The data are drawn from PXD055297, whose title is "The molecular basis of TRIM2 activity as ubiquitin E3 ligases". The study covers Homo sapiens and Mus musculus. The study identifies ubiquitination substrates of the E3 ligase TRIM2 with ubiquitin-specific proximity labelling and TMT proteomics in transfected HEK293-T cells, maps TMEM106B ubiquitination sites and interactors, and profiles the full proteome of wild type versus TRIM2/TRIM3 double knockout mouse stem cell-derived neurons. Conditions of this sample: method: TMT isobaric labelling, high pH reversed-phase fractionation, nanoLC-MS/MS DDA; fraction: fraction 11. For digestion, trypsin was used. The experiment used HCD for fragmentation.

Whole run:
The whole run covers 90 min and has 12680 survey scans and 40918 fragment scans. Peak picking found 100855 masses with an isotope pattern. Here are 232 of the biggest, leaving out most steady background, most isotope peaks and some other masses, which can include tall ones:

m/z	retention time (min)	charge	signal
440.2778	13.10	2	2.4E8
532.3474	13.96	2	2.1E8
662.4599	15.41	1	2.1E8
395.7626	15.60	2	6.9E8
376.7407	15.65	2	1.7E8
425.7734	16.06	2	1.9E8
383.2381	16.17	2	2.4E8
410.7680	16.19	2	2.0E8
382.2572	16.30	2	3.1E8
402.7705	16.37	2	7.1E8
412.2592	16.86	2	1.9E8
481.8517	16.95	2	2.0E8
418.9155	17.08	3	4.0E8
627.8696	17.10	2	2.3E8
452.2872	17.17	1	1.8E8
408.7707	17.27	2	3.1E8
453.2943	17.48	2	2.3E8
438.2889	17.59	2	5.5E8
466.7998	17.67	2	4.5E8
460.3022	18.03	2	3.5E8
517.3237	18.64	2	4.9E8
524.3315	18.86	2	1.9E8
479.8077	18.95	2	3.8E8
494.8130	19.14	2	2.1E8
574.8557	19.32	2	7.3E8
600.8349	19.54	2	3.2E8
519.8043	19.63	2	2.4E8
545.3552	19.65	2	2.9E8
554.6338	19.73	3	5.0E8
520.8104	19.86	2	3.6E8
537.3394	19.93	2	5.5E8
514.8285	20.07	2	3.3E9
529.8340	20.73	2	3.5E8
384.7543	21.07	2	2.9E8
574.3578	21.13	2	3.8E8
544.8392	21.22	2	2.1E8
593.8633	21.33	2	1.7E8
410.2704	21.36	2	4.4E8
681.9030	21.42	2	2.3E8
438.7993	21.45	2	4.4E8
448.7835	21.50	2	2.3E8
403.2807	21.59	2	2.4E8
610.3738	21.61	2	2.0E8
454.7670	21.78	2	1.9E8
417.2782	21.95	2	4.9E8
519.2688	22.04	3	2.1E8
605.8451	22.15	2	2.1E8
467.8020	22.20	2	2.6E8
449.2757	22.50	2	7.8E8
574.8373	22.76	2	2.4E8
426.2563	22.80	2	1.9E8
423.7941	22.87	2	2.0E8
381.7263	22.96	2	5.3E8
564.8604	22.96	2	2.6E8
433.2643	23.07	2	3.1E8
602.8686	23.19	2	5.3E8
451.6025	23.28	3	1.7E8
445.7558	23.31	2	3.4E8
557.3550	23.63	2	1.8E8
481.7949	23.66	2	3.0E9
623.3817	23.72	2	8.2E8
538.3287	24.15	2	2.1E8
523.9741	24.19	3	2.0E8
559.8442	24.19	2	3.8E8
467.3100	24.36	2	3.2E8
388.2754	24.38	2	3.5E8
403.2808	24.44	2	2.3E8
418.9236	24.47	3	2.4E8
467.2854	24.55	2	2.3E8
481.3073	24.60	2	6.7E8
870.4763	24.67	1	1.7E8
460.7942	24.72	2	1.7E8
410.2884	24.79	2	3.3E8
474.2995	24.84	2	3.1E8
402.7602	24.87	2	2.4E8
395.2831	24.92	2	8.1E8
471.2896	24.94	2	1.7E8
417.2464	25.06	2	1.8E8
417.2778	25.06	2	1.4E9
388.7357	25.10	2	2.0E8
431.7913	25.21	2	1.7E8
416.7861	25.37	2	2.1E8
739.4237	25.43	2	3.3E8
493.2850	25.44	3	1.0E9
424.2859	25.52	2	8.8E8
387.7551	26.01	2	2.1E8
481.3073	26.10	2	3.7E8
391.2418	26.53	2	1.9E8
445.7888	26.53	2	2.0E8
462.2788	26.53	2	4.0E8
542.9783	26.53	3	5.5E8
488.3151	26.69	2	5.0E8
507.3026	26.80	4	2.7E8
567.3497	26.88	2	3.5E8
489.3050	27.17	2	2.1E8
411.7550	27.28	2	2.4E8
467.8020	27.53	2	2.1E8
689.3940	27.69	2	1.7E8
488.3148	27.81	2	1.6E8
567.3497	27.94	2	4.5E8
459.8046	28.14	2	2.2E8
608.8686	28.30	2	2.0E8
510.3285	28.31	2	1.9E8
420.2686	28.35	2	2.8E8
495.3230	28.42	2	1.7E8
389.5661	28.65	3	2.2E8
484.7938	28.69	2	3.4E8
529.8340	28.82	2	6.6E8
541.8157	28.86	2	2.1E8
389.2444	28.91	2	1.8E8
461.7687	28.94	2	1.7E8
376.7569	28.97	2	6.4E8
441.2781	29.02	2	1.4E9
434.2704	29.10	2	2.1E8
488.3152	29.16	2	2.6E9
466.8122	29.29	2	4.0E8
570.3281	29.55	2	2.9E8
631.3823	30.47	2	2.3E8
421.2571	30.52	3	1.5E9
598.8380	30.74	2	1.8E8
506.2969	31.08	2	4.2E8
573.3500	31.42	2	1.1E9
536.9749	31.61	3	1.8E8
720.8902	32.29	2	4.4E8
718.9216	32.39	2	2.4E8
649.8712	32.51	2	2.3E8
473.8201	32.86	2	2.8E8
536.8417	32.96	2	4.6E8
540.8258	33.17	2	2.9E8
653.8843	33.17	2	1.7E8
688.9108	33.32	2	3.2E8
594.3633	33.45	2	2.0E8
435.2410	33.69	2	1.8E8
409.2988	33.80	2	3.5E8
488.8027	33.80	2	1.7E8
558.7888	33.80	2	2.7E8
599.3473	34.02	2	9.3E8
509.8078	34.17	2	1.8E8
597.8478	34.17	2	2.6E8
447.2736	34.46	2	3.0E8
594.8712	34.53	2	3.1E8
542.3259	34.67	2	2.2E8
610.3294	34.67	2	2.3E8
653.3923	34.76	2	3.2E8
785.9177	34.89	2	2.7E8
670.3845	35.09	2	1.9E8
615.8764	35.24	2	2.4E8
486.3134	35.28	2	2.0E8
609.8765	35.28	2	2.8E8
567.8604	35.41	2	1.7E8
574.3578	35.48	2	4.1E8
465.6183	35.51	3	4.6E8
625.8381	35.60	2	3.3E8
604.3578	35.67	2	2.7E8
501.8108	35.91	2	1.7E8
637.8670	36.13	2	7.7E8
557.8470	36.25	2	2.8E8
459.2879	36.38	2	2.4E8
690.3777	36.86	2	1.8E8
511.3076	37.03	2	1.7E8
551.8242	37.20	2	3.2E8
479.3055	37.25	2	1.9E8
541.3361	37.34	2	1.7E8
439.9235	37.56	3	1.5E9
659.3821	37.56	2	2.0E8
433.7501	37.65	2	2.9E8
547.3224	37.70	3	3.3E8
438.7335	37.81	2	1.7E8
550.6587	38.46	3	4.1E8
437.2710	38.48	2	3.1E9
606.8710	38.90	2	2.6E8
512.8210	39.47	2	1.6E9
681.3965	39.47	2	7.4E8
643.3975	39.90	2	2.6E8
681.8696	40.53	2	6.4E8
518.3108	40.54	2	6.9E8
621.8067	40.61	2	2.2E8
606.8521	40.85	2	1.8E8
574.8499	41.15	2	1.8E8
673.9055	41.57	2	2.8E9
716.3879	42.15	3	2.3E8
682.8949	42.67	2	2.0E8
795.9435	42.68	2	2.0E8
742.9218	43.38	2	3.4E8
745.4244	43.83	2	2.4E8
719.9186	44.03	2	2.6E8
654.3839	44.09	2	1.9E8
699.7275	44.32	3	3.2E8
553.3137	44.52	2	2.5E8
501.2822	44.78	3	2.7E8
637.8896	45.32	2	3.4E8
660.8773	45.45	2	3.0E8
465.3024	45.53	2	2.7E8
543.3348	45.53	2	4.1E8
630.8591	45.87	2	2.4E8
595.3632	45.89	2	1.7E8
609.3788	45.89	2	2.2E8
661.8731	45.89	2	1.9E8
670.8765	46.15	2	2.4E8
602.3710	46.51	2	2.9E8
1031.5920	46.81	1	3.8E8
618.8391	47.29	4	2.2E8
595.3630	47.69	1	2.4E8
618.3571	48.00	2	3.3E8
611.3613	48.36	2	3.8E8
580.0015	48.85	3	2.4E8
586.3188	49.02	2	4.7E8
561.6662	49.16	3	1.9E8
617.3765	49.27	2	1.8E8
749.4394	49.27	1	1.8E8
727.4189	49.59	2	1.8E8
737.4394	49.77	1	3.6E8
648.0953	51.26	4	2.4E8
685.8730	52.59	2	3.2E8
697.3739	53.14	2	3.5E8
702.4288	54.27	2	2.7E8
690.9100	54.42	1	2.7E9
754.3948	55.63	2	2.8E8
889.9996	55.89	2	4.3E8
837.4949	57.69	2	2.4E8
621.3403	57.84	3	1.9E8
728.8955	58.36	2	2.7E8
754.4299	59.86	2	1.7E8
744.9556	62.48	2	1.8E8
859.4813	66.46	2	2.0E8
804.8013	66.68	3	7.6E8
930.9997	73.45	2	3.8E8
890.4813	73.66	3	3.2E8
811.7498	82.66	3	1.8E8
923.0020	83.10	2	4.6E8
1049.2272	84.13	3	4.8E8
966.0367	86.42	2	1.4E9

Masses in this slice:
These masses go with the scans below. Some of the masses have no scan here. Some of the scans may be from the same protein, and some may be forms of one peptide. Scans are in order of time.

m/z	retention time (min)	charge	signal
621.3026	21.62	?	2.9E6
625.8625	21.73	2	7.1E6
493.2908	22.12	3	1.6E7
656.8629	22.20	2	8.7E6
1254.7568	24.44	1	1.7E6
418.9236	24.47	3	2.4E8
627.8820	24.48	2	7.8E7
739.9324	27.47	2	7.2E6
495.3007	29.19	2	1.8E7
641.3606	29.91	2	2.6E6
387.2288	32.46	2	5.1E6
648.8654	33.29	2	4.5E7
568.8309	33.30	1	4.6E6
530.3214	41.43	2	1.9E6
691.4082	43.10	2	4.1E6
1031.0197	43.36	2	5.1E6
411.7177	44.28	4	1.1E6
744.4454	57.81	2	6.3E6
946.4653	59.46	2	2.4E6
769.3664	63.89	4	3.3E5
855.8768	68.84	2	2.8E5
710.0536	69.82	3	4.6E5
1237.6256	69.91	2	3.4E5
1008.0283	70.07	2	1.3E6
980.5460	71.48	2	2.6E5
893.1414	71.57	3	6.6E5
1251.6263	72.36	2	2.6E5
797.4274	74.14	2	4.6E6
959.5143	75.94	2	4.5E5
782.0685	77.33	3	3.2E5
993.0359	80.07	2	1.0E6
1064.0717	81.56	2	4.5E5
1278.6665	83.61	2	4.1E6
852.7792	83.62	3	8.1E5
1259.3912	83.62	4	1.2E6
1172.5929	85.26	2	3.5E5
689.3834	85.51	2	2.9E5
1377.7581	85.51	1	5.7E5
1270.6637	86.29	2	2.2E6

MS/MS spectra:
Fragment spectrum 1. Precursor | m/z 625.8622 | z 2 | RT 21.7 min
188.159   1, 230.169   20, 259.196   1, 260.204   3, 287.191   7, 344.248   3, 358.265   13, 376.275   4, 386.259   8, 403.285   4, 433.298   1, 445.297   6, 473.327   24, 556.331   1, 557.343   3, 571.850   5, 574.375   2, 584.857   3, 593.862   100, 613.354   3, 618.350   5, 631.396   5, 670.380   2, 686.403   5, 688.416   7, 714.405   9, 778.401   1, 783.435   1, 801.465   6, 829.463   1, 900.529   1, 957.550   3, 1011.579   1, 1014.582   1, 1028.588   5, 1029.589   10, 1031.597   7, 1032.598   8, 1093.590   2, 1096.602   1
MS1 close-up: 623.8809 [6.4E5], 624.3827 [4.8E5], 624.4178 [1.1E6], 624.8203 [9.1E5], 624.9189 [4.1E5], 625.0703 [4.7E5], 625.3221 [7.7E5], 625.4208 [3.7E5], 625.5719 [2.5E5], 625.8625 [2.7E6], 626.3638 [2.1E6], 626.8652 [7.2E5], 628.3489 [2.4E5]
Peaks accounted for: 230.169 [cleaved tag] | 259.196 [a1] | 287.191 [b1] | 358.265 [a2] | 376.275 [y1] | 386.259 [b2] | 445.297 [a3] | 473.327 [y2] | 556.331 [b4-CH4SO] | 557.343 [y3-NH3] | 574.375 [y3] | 593.862 [parent-CH4SO++] | 613.354 [b5-CH4SO] | 631.396 [y4] | 778.401 [b6] | 801.465 [y6-CH4SO] | 900.529 [y7-CH4SO]
Peptide candidates:
1. [+229.1629]-GVSM[+15.9949]GTPK[+229.1629] (prob. 99%)
Protein: Cation-independent mannose-6-phosphate receptor (Igf2r, Q07113)

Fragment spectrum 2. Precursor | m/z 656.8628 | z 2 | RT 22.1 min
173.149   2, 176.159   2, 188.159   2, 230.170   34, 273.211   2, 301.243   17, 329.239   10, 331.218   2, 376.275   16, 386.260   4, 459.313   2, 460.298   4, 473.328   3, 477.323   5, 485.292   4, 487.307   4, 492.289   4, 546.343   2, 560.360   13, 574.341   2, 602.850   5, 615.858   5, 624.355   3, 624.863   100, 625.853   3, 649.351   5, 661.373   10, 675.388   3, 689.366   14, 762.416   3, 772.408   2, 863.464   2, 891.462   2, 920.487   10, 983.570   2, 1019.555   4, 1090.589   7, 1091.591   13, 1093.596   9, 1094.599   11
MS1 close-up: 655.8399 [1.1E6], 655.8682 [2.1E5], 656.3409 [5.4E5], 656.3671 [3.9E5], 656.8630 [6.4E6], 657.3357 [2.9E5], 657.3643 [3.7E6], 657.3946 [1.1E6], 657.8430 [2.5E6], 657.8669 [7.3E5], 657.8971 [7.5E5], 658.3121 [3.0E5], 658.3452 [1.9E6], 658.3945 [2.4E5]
Peaks accounted for: 230.170 [cleaved tag] | 301.243 [a1] | 329.239 [b1] | 376.275 [y1] | 386.260 [b2] | 459.313 [a3] | 460.298 [y2-NH3] | 477.323 [y2] | 487.307 [b3] | 546.343 [a4] | 560.360 [y3-CH4SO] | 574.341 [b4] | 624.355 [y3] | 624.863 [parent-CH4SO++] | 661.373 [a5] | 675.388 [y4-CH4SO] | 689.366 [b5] | 762.416 [y5-CH4SO] | 772.408 [b6-CH4SO] | 863.464 [y6-CH4SO] | 920.487 [y7-CH4SO]
Peptide candidates:
1. [+229.1629]-VGTSDM[+15.9949]TK[+229.1629] (prob. 99%)
Protein: Cation-independent mannose-6-phosphate receptor (Igf2r, Q07113)

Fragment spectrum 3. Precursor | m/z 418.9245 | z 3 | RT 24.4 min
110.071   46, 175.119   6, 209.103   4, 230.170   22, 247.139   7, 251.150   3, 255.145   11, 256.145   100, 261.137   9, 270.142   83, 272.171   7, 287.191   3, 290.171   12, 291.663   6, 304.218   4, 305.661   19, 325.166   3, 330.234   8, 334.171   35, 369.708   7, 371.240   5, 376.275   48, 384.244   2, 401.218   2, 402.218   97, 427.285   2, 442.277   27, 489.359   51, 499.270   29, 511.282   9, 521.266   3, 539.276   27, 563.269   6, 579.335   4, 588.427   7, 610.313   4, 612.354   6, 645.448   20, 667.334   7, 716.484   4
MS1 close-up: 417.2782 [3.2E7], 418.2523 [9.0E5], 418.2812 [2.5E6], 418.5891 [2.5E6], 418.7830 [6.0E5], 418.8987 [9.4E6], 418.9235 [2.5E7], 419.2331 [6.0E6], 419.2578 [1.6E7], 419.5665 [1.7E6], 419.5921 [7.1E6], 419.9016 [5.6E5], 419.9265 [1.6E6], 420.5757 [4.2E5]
Peaks accounted for: 110.071 [immonium H] | 209.103 [int. HA] | 230.170 [cleaved tag] | 261.137 [b3-H2O++] | 270.142 [b3++] | 287.191 [b1] | 305.661 [b4++] | 325.166 [b5-H2O++] | 334.171 [b5++] | 376.275 [y1] | 402.218 [b2] | 489.359 [y2] | 511.282 [a3] | 521.266 [b3-H2O] | 539.276 [b3] | 588.427 [y3] | 610.313 [b4] | 645.448 [y4] | 667.334 [b5] | 716.484 [y5]
Peptide candidates:
1. [+229.1629]-GDHAGVLK[+229.1629] (prob. 99%)
Protein: Fascin (Fscn1, Q61553)

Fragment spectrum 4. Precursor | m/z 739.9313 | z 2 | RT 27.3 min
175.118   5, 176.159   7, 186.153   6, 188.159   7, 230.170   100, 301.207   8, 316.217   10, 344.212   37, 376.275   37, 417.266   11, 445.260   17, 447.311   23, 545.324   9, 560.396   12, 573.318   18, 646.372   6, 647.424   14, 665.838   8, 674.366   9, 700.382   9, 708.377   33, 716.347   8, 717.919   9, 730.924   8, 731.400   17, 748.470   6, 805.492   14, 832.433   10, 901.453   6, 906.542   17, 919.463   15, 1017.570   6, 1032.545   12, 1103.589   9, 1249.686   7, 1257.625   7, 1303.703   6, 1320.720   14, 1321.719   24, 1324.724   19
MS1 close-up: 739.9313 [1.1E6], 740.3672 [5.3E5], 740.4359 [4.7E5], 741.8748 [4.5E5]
Peaks accounted for: 230.170 [cleaved tag] | 316.217 [a1] | 344.212 [b1] | 376.275 [y1] | 417.266 [a2] | 445.260 [b2] | 447.311 [y2] | 545.324 [a3] | 560.396 [y3] | 573.318 [b3] | 646.372 [a4] | 647.424 [y4] | 674.366 [b4] | 730.924 [parent-H2O++] | 748.470 [y5] | 805.492 [y6] | 832.433 [b6] | 901.453 [b7-H2O] | 906.542 [y7] | 919.463 [b7] | 1017.570 [y8-NH3] | 1032.545 [b8] | 1103.589 [b9]
Peptide candidates:
1. [+229.1629]-NTQTGTSLAK[+229.1629] (prob. 99%)
Protein: tRNA methyltransferase 10 homolog C (Trmt10c, Q3UFY8)

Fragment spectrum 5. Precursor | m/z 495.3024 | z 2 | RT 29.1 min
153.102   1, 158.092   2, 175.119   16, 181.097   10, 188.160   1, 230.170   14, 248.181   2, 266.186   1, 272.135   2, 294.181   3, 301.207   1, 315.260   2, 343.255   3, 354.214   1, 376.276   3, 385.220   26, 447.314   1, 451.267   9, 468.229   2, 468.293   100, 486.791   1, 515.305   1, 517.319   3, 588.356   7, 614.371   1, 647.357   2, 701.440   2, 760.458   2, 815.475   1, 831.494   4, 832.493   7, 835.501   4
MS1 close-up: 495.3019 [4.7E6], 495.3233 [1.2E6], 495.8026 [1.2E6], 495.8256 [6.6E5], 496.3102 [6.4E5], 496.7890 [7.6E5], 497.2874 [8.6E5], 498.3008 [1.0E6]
Peaks accounted for: 158.092 [y1-NH3] | 175.119 [y1] | 230.170 [cleaved tag] | 272.135 [y2-NH3] | 315.260 [a1] | 343.255 [b1] | 385.220 [y3-NH3] | 486.791 [parent-NH3++] | 517.319 [b3] | 588.356 [b4] | 701.440 [b5] | 815.475 [b6]
Peptide candidates:
1. [+229.1629]-LSSAINR (prob. 85%)
Protein: Sphingomyelin phosphodiesterase 4 (Smpd4, Q6ZPR5)

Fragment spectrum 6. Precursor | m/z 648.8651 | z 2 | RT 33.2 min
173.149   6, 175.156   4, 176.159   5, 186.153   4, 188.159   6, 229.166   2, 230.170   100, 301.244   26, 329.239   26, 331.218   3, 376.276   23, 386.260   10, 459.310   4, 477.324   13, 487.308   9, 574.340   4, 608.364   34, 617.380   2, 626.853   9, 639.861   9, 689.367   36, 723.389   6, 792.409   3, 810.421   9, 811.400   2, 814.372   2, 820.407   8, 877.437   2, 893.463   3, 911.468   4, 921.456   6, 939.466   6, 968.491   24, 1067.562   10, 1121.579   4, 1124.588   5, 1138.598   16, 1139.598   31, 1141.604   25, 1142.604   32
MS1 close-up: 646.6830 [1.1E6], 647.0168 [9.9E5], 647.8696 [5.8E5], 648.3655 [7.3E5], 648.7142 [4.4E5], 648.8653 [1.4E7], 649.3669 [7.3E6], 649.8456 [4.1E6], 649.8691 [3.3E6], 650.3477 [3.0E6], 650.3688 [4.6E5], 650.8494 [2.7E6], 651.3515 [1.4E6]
Relative to scan 2, this peptide measures about 16.00 Da lighter. The peaks in common include scan 2's b1, b2, b3, b4, b5, y1 and y2. Shifted by that mass: scan 2's y3 to 608.364.
Peaks accounted for: 230.170 [cleaved tag] | 301.244 [a1] | 329.239 [b1] | 376.276 [y1] | 386.260 [b2] | 459.310 [a3] | 477.324 [y2] | 487.308 [b3] | 574.340 [b4] | 608.364 [y3] | 639.861 [parent-H2O++] | 689.367 [b5] | 723.389 [y4] | 792.409 [y5-H2O] | 810.421 [y5] | 820.407 [b6] | 893.463 [y6-H2O] | 911.468 [y6] | 921.456 [b7] | 968.491 [y7]
Peptide candidates:
1. [+229.1629]-VGTSDMTK[+229.1629] (prob. 99%)
Protein: Cation-independent mannose-6-phosphate receptor (Igf2r, Q07113)

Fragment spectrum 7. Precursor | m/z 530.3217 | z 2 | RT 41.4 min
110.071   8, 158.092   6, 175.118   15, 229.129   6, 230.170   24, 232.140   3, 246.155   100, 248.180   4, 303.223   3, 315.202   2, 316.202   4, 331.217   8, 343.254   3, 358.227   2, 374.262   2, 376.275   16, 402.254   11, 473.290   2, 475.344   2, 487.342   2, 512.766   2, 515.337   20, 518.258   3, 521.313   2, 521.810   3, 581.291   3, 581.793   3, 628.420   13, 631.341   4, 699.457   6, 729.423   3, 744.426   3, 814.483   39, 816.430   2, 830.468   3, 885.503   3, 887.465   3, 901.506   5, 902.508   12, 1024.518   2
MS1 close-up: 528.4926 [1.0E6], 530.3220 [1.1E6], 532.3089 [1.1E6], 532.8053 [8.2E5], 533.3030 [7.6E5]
Peaks accounted for: 158.092 [y1-NH3] | 175.118 [y1] | 229.129 [y2-NH3] | 230.170 [cleaved tag] | 246.155 [y2] | 303.223 [a1] | 331.217 [b1] | 374.262 [a2] | 402.254 [b2] | 487.342 [a3] | 515.337 [b3] | 521.313 [parent-H2O++] | 521.810 [parent-NH3++] | 628.420 [b4] | 699.457 [b5] | 729.423 [y7] | 814.483 [b6]
Peptide candidates:
1. [+229.1629]-TALLADAR (prob. 99%)
Protein: Janus kinase and microtubule-interacting protein 1 (Jakmip1, Q8BVL9)

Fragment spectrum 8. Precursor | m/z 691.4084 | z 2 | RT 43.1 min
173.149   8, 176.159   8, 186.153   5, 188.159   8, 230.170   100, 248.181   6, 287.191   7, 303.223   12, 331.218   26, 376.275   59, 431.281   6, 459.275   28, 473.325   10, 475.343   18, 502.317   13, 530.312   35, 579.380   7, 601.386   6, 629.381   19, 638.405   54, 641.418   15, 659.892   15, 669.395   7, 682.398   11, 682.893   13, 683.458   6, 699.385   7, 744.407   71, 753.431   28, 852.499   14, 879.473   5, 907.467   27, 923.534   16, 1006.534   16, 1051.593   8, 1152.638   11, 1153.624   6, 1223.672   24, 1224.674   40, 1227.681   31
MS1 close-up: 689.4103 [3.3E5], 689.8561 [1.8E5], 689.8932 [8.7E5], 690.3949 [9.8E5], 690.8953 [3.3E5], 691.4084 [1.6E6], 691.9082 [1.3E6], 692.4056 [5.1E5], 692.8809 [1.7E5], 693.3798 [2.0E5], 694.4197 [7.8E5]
Peaks accounted for: 230.170 [cleaved tag] | 303.223 [a1] | 331.218 [b1] | 376.275 [y1] | 431.281 [a2] | 459.275 [b2] | 475.343 [y2] | 502.317 [a3] | 530.312 [b3] | 601.386 [a4] | 629.381 [b4] | 638.405 [y3] | 682.398 [parent-H2O++] | 682.893 [parent-NH3++] | 744.407 [b5] | 753.431 [y4] | 852.499 [y5] | 879.473 [a6] | 907.467 [b6] | 923.534 [y6] | 1006.534 [b7] | 1051.593 [y7]
Peptide candidates:
1. [+229.1629]-TQAVDYVK[+229.1629] (prob. 99%)
Protein: NADPH--cytochrome P450 reductase (Por, P37040)

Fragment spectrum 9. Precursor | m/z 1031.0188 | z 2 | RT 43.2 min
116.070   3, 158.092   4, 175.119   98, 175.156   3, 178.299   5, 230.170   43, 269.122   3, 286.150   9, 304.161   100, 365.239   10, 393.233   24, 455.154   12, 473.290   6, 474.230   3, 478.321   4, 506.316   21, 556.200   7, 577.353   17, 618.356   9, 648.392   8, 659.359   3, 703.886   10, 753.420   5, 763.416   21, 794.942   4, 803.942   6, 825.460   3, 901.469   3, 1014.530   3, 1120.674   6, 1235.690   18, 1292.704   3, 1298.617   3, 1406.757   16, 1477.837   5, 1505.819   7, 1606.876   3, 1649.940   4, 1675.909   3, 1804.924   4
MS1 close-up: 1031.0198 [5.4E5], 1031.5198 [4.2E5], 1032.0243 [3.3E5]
Peaks accounted for: 158.092 [y1-NH3] | 175.119 [y1] | 230.170 [cleaved tag] | 286.150 [y2-H2O] | 304.161 [y2] | 365.239 [a1] | 393.233 [b1] | 455.154 [y3] | 473.290 [int. DK[+229.1629]] | 478.321 [a2] | 506.316 [b2] | 556.200 [y4] | 577.353 [b3] | 618.356 [b7++] | 648.392 [b4] | 659.359 [int. ADK[+229.1629]D] | 703.886 [b9++] | 753.420 [b10++] | 763.416 [b5] | 794.942 [b11-H2O++] | 803.942 [b11++] | 1120.674 [b6] | 1235.690 [b7] | 1298.617 [y9] | 1406.757 [b9] | 1477.837 [a10] | 1505.819 [b10] | 1606.876 [b11]
Peptide candidates:
1. [+229.1629]-YLAADK[+229.1629]DGNVTC[+47.9847]ER (prob. 90%)
Protein: Fascin (Fscn1, Q61553)

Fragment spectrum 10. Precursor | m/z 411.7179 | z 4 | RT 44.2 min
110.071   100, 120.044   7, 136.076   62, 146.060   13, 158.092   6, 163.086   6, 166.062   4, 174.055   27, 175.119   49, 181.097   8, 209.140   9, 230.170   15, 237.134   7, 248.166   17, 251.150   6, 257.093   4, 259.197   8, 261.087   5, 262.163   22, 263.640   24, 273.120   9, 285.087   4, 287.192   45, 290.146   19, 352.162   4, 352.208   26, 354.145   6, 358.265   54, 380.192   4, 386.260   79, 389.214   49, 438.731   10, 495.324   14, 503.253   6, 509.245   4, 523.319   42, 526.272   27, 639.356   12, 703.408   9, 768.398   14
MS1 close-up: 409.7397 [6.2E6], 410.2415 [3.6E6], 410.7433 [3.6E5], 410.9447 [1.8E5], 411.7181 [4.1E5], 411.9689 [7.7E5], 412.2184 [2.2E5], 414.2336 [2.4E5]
Peaks accounted for: none made
Peptide candidates: no peptide assigned

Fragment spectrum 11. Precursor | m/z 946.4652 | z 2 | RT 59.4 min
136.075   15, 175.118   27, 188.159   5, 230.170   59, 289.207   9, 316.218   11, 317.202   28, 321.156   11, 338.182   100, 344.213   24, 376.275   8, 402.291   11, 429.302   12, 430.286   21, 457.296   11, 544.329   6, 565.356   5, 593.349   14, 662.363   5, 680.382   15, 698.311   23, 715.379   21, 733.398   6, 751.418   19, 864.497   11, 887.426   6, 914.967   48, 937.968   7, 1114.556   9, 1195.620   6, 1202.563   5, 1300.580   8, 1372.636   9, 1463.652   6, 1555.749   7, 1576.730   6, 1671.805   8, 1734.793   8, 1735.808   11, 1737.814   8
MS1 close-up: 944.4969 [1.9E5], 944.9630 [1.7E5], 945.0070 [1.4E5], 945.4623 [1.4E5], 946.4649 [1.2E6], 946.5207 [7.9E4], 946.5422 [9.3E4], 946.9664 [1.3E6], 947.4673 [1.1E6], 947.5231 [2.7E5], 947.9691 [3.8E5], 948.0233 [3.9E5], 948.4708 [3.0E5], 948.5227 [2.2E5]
Peaks accounted for: 136.075 [immonium Y] | 175.118 [y1] | 230.170 [cleaved tag] | 289.207 [a1] | 317.202 [b1] | 321.156 [y2-NH3] | 338.182 [y2] | 402.291 [a2] | 430.286 [b2] | 565.356 [a3] | 593.349 [b3] | 680.382 [b4] | 698.311 [y6] | 751.418 [b5] | 864.497 [b6]
Peptide candidates:
1. [+229.1629]-SLYSAIQSDTSGDYR (prob. 99%)
Protein: Annexin A3 (Anxa3, O35639)

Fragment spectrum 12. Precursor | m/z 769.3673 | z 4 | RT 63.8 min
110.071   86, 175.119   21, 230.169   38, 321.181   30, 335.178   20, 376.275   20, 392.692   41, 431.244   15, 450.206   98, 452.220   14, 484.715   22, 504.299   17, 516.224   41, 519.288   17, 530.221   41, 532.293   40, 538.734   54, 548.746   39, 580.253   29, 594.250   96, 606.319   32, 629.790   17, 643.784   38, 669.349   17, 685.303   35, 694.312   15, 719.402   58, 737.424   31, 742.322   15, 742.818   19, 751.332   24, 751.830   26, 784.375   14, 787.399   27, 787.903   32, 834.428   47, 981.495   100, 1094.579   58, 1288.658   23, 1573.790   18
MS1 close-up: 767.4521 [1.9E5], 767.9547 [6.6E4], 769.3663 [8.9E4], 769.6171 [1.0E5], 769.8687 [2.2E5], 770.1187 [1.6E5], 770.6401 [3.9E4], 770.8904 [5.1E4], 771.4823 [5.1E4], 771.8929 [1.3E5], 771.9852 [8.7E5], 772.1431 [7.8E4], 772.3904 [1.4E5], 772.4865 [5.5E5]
Peaks accounted for: 110.071 [immonium H] | 175.119 [y1] | 230.169 [cleaved tag] | 335.178 [b4++] | 392.692 [b5++] | 431.244 [b2] | 450.206 [b6++] | 504.299 [a3] | 519.288 [y5] | 530.221 [b7++] | 532.293 [b3] | 594.250 [b8++] | 606.319 [y6] | 643.784 [b9++] | 669.349 [b4] | 685.303 [b10-H2O++] | 694.312 [b10++] | 719.402 [y7] | 742.322 [b11-H2O++] | 742.818 [b11-NH3++] | 751.332 [b11++] | 751.830 [b11++ isotope] | 784.375 [b5] | 787.399 [y15++] | 787.903 [y15++ isotope] | 834.428 [y8] | 981.495 [y9] | 1094.579 [y10] | 1288.658 [y12] | 1573.790 [y15]
Peptide candidates:
1. [+229.1629]-SNTHDDC[+57.0215]QVTNPSTGHLFDLSSLSGR (prob. 99%)
Protein: Cation-independent mannose-6-phosphate receptor (Igf2r, Q07113)

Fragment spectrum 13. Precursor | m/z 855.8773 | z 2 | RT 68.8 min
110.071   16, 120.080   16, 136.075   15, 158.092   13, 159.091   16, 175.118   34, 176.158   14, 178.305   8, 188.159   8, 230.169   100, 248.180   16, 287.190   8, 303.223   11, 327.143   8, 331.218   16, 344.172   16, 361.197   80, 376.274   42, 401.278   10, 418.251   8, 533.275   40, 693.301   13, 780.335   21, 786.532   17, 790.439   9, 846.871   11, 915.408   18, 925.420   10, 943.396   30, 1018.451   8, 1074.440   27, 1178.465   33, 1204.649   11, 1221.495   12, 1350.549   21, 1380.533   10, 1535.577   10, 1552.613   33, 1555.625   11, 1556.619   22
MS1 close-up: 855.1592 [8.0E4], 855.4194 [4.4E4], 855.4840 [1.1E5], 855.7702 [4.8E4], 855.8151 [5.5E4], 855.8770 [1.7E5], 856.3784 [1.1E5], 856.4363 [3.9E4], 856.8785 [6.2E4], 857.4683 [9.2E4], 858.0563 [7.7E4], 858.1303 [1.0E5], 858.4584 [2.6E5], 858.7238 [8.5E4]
Peaks accounted for: 120.080 [immonium F] | 136.075 [immonium Y] | 158.092 [y1-NH3] | 159.091 [immonium W] | 175.118 [y1] | 230.169 [cleaved tag] | 303.223 [a1] | 331.218 [b1] | 344.172 [y2-NH3] | 361.197 [y2] | 418.251 [b2] | 533.275 [b3] | 693.301 [b4] | 780.335 [b5] | 846.871 [parent-H2O++] | 915.408 [a6] | 943.396 [b6] | 1018.451 [y7] | 1074.440 [b7] | 1178.465 [y8] | 1221.495 [b8] | 1350.549 [b9] | 1380.533 [y10]
Peptide candidates:
1. [+229.1629]-TSDC[+57.0215]SYMFEWR (prob. 99%)
Protein: Cation-independent mannose-6-phosphate receptor (Igf2r, Q07113)

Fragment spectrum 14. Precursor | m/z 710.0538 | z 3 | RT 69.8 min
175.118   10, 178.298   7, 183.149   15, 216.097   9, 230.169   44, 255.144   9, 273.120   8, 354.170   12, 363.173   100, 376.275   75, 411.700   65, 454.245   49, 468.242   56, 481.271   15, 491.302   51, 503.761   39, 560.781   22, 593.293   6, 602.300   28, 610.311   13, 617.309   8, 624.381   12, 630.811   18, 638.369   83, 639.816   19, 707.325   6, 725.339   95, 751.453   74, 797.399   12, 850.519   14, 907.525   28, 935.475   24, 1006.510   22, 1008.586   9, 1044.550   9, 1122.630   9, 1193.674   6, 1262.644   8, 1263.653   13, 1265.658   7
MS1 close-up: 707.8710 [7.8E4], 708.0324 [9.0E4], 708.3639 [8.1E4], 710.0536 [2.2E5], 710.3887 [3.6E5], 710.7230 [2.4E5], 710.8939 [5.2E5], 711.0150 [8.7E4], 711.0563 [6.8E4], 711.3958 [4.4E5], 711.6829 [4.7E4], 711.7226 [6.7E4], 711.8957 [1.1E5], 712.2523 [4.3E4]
Peaks accounted for: 216.097 [int. NT] | 230.169 [cleaved tag] | 273.120 [int. NTG] | 354.170 [b4-H2O++] | 363.173 [b4++] | 376.275 [y1] | 411.700 [b5++] | 468.242 [b6++] | 481.271 [b2] | 491.302 [y2] | 503.761 [b7++] | 560.781 [b8++] | 602.300 [b9-H2O++] | 610.311 [b3] | 630.811 [b10-H2O++] | 638.369 [y3] | 639.816 [b10++] | 707.325 [b4-H2O] | 725.339 [b4] | 751.453 [y4] | 850.519 [y5] | 935.475 [b6] | 1006.510 [b7] | 1008.586 [y7] | 1122.630 [y8] | 1193.674 [y9]
Peptide candidates:
1. [+229.1629]-NHEDPLANTGVLFDK[+229.1629] (prob. 99%)
Protein: Zinc finger protein 536 (Znf536, Q8K083)

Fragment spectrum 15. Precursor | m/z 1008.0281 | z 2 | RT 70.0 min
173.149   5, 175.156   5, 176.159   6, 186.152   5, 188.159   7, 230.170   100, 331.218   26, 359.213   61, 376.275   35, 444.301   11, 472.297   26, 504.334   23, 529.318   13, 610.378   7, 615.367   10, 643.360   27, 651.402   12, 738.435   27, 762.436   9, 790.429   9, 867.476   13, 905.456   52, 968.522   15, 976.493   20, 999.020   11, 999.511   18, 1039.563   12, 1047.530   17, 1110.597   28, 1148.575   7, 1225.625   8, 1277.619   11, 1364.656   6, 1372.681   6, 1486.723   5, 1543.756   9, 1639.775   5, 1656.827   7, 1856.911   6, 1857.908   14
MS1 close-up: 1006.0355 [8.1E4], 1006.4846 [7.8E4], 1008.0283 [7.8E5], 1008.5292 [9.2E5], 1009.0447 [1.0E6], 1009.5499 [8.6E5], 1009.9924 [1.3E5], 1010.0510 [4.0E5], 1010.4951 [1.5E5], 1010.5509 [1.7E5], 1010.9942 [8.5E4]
Peaks accounted for: 230.170 [cleaved tag] | 331.218 [a1] | 359.213 [b1] | 376.275 [y1] | 444.301 [a2] | 472.297 [b2] | 504.334 [y2] | 529.318 [b3] | 615.367 [a4] | 643.360 [b4] | 651.402 [y3] | 738.435 [y4] | 762.436 [a5] | 790.429 [b5] | 867.476 [y5] | 905.456 [b6] | 968.522 [y6] | 976.493 [b7] | 999.020 [parent-H2O++] | 999.511 [parent-NH3++] | 1039.563 [y7] | 1047.530 [b8] | 1110.597 [y8] | 1148.575 [b9] | 1225.625 [y9] | 1277.619 [b10] | 1364.656 [b11] | 1372.681 [y10] | 1486.723 [y11] | 1543.756 [y12] | 1639.775 [b13] | 1656.827 [y13]
Peptide candidates:
1. [+229.1629]-ELGNFDAATESFQK[+229.1629] (prob. 99%)
Protein: Tetratricopeptide repeat domain 13 (Ttc13, A0A1L1SSC7)

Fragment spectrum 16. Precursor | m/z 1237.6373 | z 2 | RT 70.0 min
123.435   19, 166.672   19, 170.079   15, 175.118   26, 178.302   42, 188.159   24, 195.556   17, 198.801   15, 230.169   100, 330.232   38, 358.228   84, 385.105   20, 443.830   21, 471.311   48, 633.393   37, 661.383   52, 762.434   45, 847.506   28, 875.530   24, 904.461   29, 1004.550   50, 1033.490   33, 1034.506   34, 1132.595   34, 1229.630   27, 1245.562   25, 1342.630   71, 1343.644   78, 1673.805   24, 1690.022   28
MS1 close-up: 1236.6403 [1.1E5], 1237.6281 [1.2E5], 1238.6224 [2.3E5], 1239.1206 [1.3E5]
Peaks accounted for: 175.118 [y1] | 230.169 [cleaved tag] | 330.232 [a1] | 358.228 [b1] | 471.311 [b2] | 633.393 [a3] | 661.383 [b3] | 762.434 [b4] | 875.530 [b5] | 904.461 [y9] | 1004.550 [b6] | 1033.490 [y10] | 1342.630 [y13] | 1343.644 [y13 isotope]
Peptide candidates:
1. [+229.1629]-QIW[+3.9949]TLEQPPDEAGSAAVC[+57.0215]LR (prob. 90%)
Protein: Fascin (Fscn1, Q61553)

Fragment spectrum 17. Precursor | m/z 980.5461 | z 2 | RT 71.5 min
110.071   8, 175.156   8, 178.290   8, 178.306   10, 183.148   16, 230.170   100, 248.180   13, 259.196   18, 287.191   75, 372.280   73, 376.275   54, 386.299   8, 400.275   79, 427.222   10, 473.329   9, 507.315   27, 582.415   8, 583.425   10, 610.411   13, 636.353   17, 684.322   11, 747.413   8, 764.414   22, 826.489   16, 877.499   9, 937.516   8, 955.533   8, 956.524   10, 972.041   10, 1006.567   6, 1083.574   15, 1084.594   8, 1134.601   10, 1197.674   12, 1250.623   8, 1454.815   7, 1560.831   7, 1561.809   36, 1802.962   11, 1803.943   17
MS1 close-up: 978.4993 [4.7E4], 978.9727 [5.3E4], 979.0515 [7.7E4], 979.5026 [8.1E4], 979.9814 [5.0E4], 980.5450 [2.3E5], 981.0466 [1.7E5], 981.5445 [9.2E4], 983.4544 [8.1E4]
Peaks accounted for: 230.170 [cleaved tag] | 259.196 [a1] | 287.191 [b1] | 372.280 [a2] | 376.275 [y1] | 400.275 [b2] | 507.315 [y2] | 582.415 [a4] | 610.411 [b4] | 636.353 [y3] | 684.322 [int. PITDEQ] | 764.414 [y4] | 826.489 [b6] | 877.499 [y5] | 937.516 [b7-H2O] | 955.533 [b7] | 1134.601 [y7]
Peptide candidates:
1. [+229.1629]-GLPITDEQIQEMK[+229.1629] (prob. 99%)
Protein: Adenylosuccinate lyase (Adsl, P54822)

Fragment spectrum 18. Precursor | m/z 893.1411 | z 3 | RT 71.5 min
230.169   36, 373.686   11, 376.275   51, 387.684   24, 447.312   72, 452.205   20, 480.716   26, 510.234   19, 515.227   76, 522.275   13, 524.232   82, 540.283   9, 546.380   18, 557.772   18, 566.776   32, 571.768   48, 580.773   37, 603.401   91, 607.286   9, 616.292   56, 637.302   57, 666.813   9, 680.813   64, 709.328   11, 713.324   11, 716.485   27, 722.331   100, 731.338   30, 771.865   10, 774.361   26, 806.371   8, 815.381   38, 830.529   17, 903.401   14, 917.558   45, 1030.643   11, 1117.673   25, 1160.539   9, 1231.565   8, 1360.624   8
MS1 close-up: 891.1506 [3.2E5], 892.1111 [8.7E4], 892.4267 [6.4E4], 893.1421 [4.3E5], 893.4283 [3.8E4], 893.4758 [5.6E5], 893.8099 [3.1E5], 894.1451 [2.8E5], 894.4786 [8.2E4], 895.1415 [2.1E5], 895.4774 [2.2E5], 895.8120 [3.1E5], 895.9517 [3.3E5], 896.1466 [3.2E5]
Peaks accounted for: 230.169 [cleaved tag] | 376.275 [y1] | 387.684 [b4++] | 447.312 [y2] | 452.205 [b5++] | 480.716 [b6++] | 515.227 [b7-H2O++] | 522.275 [b2] | 524.232 [b7++] | 546.380 [y3] | 571.768 [b8-H2O++] | 580.773 [b8++] | 603.401 [y4] | 607.286 [b9-H2O++] | 616.292 [b9++] | 637.302 [b3] | 680.813 [b10++] | 716.485 [y5] | 722.331 [b11-H2O++] | 731.338 [b11++] | 771.865 [b12-H2O++] | 774.361 [b4] | 815.381 [b13-H2O++] | 830.529 [y6] | 903.401 [b5] | 917.558 [y7] | 1030.643 [y8] | 1117.673 [y9] | 1160.539 [b8] | 1360.624 [b10]
Peptide candidates:
1. [+229.1629]-YEN[+0.9840]HEGSLAETVSISNLGVAK[+229.1629] (prob. 99%)
Protein: Cation-independent mannose-6-phosphate receptor (Igf2r, Q07113)

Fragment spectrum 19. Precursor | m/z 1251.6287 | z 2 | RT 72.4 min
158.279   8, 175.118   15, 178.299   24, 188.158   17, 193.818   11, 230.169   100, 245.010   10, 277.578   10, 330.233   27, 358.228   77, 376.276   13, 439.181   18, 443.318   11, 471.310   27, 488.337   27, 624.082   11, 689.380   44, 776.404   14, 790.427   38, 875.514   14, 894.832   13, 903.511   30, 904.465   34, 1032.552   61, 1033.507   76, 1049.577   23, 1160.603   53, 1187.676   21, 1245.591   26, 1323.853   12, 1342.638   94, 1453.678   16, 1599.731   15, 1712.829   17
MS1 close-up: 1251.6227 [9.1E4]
Against scan 16, the neutral mass is about 27.98 Da heavier. Recurring here: that scan's b1, b2, y1, y9, y10 and y13. Shifted by that mass: scan 16's b3 to 689.380, b4 to 790.427, b5 to 903.511, b6 to 1032.552.
Peaks accounted for: 175.118 [y1] | 230.169 [cleaved tag] | 330.233 [a1] | 358.228 [b1] | 439.181 [int. PPDE] | 443.318 [a2] | 471.310 [b2] | 689.380 [b3] | 776.404 [y7] | 790.427 [b4] | 875.514 [a5] | 903.511 [b5] | 904.465 [y9] | 1032.552 [b6] | 1033.507 [y10] | 1160.603 [b7] | 1245.591 [y12] | 1342.638 [y13] | 1453.678 [y14-NH3] | 1599.731 [y15] | 1712.829 [y16]
Peptide candidates:
1. [+229.1629]-QIW[+31.9898]TLEQPPDEAGSAAVC[+57.0215]LR (prob. 85%)
Protein: Fascin (Fscn1, Q61553)

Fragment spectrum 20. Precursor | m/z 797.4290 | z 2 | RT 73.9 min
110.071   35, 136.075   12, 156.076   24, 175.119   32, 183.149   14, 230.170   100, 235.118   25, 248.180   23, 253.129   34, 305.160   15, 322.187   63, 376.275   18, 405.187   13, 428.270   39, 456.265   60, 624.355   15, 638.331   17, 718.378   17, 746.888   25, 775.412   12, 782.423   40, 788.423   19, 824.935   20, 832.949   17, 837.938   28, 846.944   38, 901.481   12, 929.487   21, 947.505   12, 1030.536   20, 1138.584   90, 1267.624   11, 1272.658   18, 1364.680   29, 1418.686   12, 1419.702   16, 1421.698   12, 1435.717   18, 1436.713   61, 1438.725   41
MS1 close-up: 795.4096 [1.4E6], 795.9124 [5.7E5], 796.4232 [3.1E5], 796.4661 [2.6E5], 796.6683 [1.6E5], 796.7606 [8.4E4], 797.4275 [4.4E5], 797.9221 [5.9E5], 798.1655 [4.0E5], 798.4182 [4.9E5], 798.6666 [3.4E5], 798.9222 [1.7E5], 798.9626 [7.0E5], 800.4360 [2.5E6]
Peaks accounted for: 175.119 [y1] | 230.170 [cleaved tag] | 305.160 [y2-NH3] | 322.187 [y2] | 428.270 [a2] | 456.265 [b2] | 624.355 [b4] | 782.423 [b6] | 788.423 [parent-H2O++] | 929.487 [b7] | 1030.536 [b8] | 1138.584 [y10] | 1267.624 [y11] | 1272.658 [b10]
Peptide candidates:
1. [+229.1629]-PEPATGFTLEFR (prob. 99%)
Protein: Fascin (Fscn1, Q61553)

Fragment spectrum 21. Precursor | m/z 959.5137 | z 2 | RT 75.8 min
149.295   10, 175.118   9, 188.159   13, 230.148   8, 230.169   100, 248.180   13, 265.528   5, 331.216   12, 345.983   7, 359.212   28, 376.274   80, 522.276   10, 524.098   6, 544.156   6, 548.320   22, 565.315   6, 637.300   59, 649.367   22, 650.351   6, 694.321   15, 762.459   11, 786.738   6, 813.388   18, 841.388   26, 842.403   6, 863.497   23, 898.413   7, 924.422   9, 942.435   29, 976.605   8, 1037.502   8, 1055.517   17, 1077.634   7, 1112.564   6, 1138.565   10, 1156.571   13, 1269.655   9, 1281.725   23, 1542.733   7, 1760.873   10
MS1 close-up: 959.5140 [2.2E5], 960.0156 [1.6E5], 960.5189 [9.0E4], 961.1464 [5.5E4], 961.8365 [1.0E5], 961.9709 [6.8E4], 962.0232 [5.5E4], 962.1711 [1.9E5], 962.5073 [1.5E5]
Peaks accounted for: 230.169 [cleaved tag] | 331.216 [a1] | 359.212 [b1] | 376.274 [y1] | 522.276 [b2] | 548.320 [y3] | 637.300 [b3] | 649.367 [y4] | 694.321 [b4] | 762.459 [y5] | 841.388 [b5] | 863.497 [y6] | 924.422 [b6-H2O] | 942.435 [b6] | 1037.502 [b7-H2O] | 1055.517 [b7] | 1077.634 [y8] | 1138.565 [b8-H2O] | 1156.571 [b8] | 1269.655 [b9] | 1281.725 [y10] | 1542.733 [b12]
Peptide candidates:
1. [+229.1629]-EYDGFTITITGDK[+229.1629] (prob. 99%)
Protein: Tetratricopeptide repeat domain 13 (Ttc13, A0A1L1SSC7)

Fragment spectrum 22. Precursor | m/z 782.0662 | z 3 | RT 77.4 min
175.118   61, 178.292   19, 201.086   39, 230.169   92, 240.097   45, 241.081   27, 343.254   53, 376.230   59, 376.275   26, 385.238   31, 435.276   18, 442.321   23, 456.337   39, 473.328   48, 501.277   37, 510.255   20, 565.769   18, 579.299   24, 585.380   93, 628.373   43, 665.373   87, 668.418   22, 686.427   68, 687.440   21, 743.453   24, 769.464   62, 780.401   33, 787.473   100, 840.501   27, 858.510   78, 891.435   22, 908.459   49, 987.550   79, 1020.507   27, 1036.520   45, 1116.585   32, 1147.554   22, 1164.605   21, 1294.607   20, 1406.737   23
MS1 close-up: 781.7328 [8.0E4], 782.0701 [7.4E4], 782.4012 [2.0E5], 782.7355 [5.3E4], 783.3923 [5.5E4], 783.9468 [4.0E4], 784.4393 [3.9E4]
Peaks accounted for: 175.118 [y1] | 201.086 [int. AE] | 230.169 [cleaved tag] | 343.254 [b1] | 456.337 [b2] | 585.380 [b3] | 665.373 [y5-CH4SO] | 668.418 [b4-H2O] | 686.427 [b4] | 769.464 [b5-H2O] | 780.401 [y6-CH4SO] | 787.473 [b5] | 840.501 [b6-H2O] | 858.510 [b6] | 908.459 [y7-CH4SO] | 987.550 [b7] | 1036.520 [y8-CH4SO] | 1116.585 [b8]
Peptide candidates:
1. [+229.1629]-LLETTAEEQQQDFM[+15.9949]FLR (prob. 90%)
Protein: tRNA methyltransferase 10 homolog C (Trmt10c, Q3UFY8)

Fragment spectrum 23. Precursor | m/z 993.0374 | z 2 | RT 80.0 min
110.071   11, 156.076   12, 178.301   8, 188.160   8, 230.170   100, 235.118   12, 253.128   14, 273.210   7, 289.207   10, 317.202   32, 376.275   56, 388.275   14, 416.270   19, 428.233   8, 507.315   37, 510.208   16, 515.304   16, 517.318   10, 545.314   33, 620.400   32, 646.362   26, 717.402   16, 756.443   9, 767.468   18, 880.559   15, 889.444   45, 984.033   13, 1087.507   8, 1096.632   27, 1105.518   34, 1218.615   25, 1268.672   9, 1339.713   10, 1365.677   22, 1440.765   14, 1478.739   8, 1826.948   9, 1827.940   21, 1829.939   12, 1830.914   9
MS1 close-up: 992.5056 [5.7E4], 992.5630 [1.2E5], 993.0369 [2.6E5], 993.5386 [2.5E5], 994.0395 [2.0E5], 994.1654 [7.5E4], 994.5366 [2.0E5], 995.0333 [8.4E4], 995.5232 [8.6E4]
Peaks accounted for: 230.170 [cleaved tag] | 289.207 [a1] | 317.202 [b1] | 376.275 [y1] | 388.275 [a2] | 416.270 [b2] | 507.315 [y2] | 517.318 [a3] | 545.314 [b3] | 620.400 [y3] | 646.362 [b4] | 717.402 [b5] | 767.468 [y4] | 880.559 [y5] | 889.444 [b7] | 984.033 [parent-H2O++] | 1087.507 [b9-H2O] | 1096.632 [y7] | 1105.518 [b9] | 1218.615 [b10] | 1268.672 [y9] | 1339.713 [y10] | 1365.677 [b11] | 1440.765 [y11] | 1478.739 [b12]
Peptide candidates:
1. [+229.1629]-SVETAGDSELFLMK[+229.1629] (prob. 99%)
Protein: Fascin (Fscn1, Q61553)

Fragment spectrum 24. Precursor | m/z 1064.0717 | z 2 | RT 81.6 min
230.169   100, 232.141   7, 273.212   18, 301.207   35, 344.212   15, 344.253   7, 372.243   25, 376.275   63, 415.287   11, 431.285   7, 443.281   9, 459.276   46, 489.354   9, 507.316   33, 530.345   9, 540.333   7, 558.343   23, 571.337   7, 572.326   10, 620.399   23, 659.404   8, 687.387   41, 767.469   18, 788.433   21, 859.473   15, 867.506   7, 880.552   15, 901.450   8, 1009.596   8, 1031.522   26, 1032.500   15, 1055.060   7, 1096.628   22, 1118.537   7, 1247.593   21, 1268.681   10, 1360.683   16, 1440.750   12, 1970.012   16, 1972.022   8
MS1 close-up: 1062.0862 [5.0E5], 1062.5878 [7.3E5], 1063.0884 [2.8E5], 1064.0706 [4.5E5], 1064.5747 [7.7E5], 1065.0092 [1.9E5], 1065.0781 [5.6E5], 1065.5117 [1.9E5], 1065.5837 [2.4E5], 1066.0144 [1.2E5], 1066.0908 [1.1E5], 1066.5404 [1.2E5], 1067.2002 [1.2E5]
Against scan 23, this peptide measures about 142.07 Da heavier. Shared peaks include that scan's y1, y2, y3, y4, y5, y7, y9 and y11. Shifted by that mass: that scan's b1 to 459.276 (b3 here), b2 to 558.343 (b4 here), b3 to 687.387 (b5 here), b4 to 788.433 (b6 here), b5 to 859.473 (b7 here).
Peaks accounted for: 230.169 [cleaved tag] | 273.212 [a1] | 301.207 [b1] | 344.253 [a2] | 372.243 [b2] | 376.275 [y1] | 431.285 [a3] | 459.276 [b3] | 507.316 [y2] | 540.333 [b4-H2O] | 558.343 [b4] | 620.399 [y3] | 687.387 [b5] | 767.469 [y4] | 788.433 [b6] | 859.473 [b7] | 880.552 [y5] | 1009.596 [y6] | 1031.522 [b9] | 1055.060 [parent-H2O++] | 1096.628 [y7] | 1247.593 [b11] | 1268.681 [y9] | 1360.683 [b12] | 1440.750 [y11]
Peptide candidates:
1. [+229.1629]-AASVETAGDSELFLMK[+229.1629] (prob. 99%)
Protein: Fascin (Fscn1, Q61553)

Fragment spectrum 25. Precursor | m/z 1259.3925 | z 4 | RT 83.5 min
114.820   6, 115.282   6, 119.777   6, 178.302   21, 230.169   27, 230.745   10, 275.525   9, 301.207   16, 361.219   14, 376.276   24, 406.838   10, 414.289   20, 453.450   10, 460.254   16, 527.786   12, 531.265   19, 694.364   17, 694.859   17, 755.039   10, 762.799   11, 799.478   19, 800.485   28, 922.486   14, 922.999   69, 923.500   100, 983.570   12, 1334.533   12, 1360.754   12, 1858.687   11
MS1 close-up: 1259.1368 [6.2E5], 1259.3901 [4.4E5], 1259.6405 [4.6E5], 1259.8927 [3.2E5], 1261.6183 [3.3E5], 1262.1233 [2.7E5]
Peaks accounted for: none made
Peptide candidates: no confident match

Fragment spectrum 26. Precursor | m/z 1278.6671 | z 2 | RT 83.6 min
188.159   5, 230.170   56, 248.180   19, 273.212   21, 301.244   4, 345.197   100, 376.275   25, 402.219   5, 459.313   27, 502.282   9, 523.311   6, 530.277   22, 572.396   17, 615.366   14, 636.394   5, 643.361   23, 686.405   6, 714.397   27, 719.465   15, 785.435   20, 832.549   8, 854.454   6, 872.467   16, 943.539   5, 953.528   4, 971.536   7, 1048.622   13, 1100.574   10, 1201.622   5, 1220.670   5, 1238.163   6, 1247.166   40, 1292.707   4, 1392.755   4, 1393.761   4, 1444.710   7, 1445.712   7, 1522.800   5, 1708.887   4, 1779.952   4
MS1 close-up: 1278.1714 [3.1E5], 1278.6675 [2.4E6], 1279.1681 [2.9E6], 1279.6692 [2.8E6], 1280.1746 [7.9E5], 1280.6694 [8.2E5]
Peaks accounted for: 230.170 [cleaved tag] | 345.197 [b1] | 376.275 [y1] | 402.219 [b2] | 459.313 [y2-CH4SO] | 502.282 [a3] | 523.311 [y2] | 530.277 [b3] | 572.396 [y3-CH4SO] | 615.366 [a4] | 636.394 [y3] | 643.361 [b4] | 686.405 [a5] | 714.397 [b5] | 719.465 [y4-CH4SO] | 785.435 [b6] | 832.549 [y5-CH4SO] | 854.454 [b7-H2O] | 872.467 [b7] | 943.539 [a8] | 953.528 [b8-H2O] | 971.536 [b8] | 1048.622 [y7-CH4SO] | 1100.574 [b9] | 1201.622 [b10] | 1220.670 [y9-CH4SO] | 1392.755 [y11-CH4SO] | 1393.761 [y11-CH4SO isotope] | 1444.710 [b13] | 1445.712 [b13 isotope]
Peptide candidates:
1. [+229.1629]-N[+0.9840]GQLAASVETAGDSELFLM[+15.9949]K[+229.1629] (prob. 99%)
Protein: Fascin (Fscn1, Q61553)

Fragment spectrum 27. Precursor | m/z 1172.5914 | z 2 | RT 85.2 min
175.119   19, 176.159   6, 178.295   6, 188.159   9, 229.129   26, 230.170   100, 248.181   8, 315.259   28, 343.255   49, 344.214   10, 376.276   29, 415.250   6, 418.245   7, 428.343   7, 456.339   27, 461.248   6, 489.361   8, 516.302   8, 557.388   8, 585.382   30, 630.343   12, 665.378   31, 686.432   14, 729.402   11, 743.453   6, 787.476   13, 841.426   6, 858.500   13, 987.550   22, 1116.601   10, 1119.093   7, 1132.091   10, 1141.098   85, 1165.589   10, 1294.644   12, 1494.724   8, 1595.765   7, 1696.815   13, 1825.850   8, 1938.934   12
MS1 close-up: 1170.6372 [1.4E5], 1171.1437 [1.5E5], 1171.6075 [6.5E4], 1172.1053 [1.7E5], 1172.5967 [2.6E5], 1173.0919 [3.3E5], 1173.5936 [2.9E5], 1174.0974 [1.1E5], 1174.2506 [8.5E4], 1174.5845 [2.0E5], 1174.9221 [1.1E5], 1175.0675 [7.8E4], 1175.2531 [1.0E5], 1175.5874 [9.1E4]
Same neutral mass as scan 22, at another charge, but 8 min later. Recurring here: that scan's b1, b2, b3, b4, b5, b7, b8 and y1.
Peaks accounted for: 175.119 [y1] | 230.170 [cleaved tag] | 315.259 [a1] | 343.255 [b1] | 418.245 [y3-NH3] | 428.343 [a2] | 456.339 [b2] | 557.388 [a3] | 585.382 [b3] | 665.378 [y5-CH4SO] | 686.432 [b4] | 787.476 [b5] | 987.550 [b7] | 1116.601 [b8]
Peptide candidates:
1. [+229.1629]-LLETTAEEQQQDFM[+15.9949]FLR (prob. 99%)
Protein: tRNA methyltransferase 10 homolog C (Trmt10c, Q3UFY8)

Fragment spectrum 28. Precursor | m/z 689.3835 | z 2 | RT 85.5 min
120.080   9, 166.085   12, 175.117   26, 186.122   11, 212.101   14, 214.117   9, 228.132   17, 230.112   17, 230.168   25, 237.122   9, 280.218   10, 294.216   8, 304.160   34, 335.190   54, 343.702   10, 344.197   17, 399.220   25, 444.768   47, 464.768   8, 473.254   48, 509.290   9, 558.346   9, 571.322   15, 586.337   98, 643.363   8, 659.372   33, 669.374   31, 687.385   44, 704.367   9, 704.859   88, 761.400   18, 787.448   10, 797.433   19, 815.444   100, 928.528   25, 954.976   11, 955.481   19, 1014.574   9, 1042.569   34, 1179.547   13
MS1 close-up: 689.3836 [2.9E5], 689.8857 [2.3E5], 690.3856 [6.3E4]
Peaks accounted for: 120.080 [immonium F] | 166.085 [y1] | 186.122 [int. NV-CO] | 212.101 [int. TQ-H2O] | 214.117 [int. NV] | 228.132 [int. LN] | 230.112 [int. TQ] | 230.168 [cleaved tag] | 237.122 [y2] | 473.254 [b3] | 558.346 [a4] | 586.337 [b4] | 669.374 [b5-H2O] | 687.385 [b5] | 787.448 [a6] | 797.433 [b6-H2O] | 815.444 [b6] | 928.528 [b7] | 1014.574 [a8] | 1042.569 [b8]
Peptide candidates:
1. [+229.1629]-DGALTQLNVAF (prob. 99%)
Protein: NADPH--cytochrome P450 reductase (Por, P37040)

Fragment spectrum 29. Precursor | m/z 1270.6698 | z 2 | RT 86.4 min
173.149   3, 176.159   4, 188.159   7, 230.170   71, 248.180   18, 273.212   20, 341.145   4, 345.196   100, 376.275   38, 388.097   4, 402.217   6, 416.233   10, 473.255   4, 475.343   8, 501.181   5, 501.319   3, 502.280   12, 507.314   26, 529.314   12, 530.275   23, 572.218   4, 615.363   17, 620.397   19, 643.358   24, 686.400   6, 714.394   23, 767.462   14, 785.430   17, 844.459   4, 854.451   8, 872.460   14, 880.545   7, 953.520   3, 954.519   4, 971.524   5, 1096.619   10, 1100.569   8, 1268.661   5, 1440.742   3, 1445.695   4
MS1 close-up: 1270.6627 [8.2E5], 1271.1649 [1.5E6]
Relative to scan 26, this peptide measures about 15.99 Da lighter. Shared peaks include scan 26's b3, b4, b5, b6, b7, b8, b9 and y1. Moved by the same mass: that scan's y2 to 507.314, y3 to 620.397.
Peaks accounted for: 230.170 [cleaved tag] | 345.196 [b1] | 376.275 [y1] | 402.217 [b2] | 502.280 [a3] | 507.314 [y2] | 530.275 [b3] | 615.363 [a4] | 620.397 [y3] | 643.358 [b4] | 686.400 [a5] | 714.394 [b5] | 767.462 [y4] | 785.430 [b6] | 854.451 [b7-H2O] | 872.460 [b7] | 880.545 [y5] | 953.520 [b8-H2O] | 954.519 [b8-H2O isotope] | 971.524 [b8] | 1096.619 [y7] | 1100.569 [b9] | 1268.661 [y9] | 1440.742 [y11]
Peptide candidates:
1. [+229.1629]-N[+0.9840]GQLAASVETAGDSELFLMK[+229.1629] (prob. 99%)
Protein: Fascin (Fscn1, Q61553)

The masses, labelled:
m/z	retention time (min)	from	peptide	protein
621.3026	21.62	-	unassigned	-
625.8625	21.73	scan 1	[+229.1629]-GVSM[+15.9949]GTPK[+229.1629]	Igf2r
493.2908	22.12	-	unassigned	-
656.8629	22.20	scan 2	[+229.1629]-VGTSDM[+15.9949]TK[+229.1629]	Igf2r
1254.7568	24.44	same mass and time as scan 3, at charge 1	[+229.1629]-GDHAGVLK[+229.1629]	Fscn1
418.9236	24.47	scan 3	[+229.1629]-GDHAGVLK[+229.1629]	Fscn1
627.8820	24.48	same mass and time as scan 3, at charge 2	[+229.1629]-GDHAGVLK[+229.1629]	Fscn1
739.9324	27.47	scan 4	[+229.1629]-NTQTGTSLAK[+229.1629]	Trmt10c
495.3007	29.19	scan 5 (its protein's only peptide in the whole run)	[+229.1629]-LSSAINR	Smpd4 (rests on one peptide)
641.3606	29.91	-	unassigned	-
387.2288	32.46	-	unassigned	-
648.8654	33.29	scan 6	[+229.1629]-VGTSDMTK[+229.1629]	Igf2r
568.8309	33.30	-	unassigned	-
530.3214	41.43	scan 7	[+229.1629]-TALLADAR	Jakmip1
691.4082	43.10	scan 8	[+229.1629]-TQAVDYVK[+229.1629]	Por
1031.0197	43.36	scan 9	[+229.1629]-YLAADK[+229.1629]DGNVTC[+47.9847]ER	Fscn1
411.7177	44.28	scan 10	unassigned	-
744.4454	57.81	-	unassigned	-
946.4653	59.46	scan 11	[+229.1629]-SLYSAIQSDTSGDYR	Anxa3
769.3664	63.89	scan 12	[+229.1629]-SNTHDDC[+57.0215]QVTNPSTGHLFDLSSLSGR	Igf2r
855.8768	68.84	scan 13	[+229.1629]-TSDC[+57.0215]SYMFEWR	Igf2r
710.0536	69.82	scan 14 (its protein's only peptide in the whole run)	[+229.1629]-NHEDPLANTGVLFDK[+229.1629]	Znf536 (rests on one peptide)
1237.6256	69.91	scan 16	[+229.1629]-QIW[+3.9949]TLEQPPDEAGSAAVC[+57.0215]LR	Fscn1
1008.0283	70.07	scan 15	[+229.1629]-ELGNFDAATESFQK[+229.1629]	Ttc13
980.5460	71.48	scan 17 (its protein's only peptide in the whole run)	[+229.1629]-GLPITDEQIQEMK[+229.1629]	Adsl (rests on one peptide)
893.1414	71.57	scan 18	[+229.1629]-YEN[+0.9840]HEGSLAETVSISNLGVAK[+229.1629]	Igf2r
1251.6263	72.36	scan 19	[+229.1629]-QIW[+31.9898]TLEQPPDEAGSAAVC[+57.0215]LR	Fscn1
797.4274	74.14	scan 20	[+229.1629]-PEPATGFTLEFR	Fscn1
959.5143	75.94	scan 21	[+229.1629]-EYDGFTITITGDK[+229.1629]	Ttc13
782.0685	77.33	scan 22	[+229.1629]-LLETTAEEQQQDFM[+15.9949]FLR	Trmt10c
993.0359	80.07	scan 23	[+229.1629]-SVETAGDSELFLMK[+229.1629]	Fscn1
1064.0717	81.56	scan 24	[+229.1629]-AASVETAGDSELFLMK[+229.1629]	Fscn1
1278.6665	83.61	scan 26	[+229.1629]-N[+0.9840]GQLAASVETAGDSELFLM[+15.9949]K[+229.1629]	Fscn1
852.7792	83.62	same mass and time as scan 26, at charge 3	[+229.1629]-N[+0.9840]GQLAASVETAGDSELFLM[+15.9949]K[+229.1629]	Fscn1
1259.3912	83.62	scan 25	unassigned	-
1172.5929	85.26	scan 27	[+229.1629]-LLETTAEEQQQDFM[+15.9949]FLR	Trmt10c
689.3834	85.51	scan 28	[+229.1629]-DGALTQLNVAF	Por
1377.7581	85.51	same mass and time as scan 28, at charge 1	[+229.1629]-DGALTQLNVAF	Por
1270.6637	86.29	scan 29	[+229.1629]-N[+0.9840]GQLAASVETAGDSELFLMK[+229.1629]	Fscn1

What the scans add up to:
- Scans 1, 2, 6, 12, 13 and 18: 5 peptides of Cation-independent mannose-6-phosphate receptor (Igf2r, Q07113). These scans cover residues 827-847, 1339-1349, 1503-1528, 1762-1769 and 2200-2207 of its 2483 residues.
- Scans 3, 9, 16, 19, 20, 23, 24, 26 and 29: 7 peptides of Fascin (Fscn1, Q61553). These scans cover residues 44-63, 69-82, 206-217, 360-379 and 472-479 of its 493 residues.
- Scans 4, 22 and 27: 2 peptides of tRNA methyltransferase 10 homolog C (Trmt10c, Q3UFY8). These scans cover residues 160-176 and 311-320 of its 414 residues.
- Scans 8 and 28: 2 peptides of NADPH--cytochrome P450 reductase (Por, P37040). These scans cover residues 585-595 and 657-664 of its 678 residues.
- Scans 15 and 21: 2 peptides of Tetratricopeptide repeat domain 13 (Ttc13, A0A1L1SSC7). These scans cover residues 314-327 and 670-682 of its 844 residues.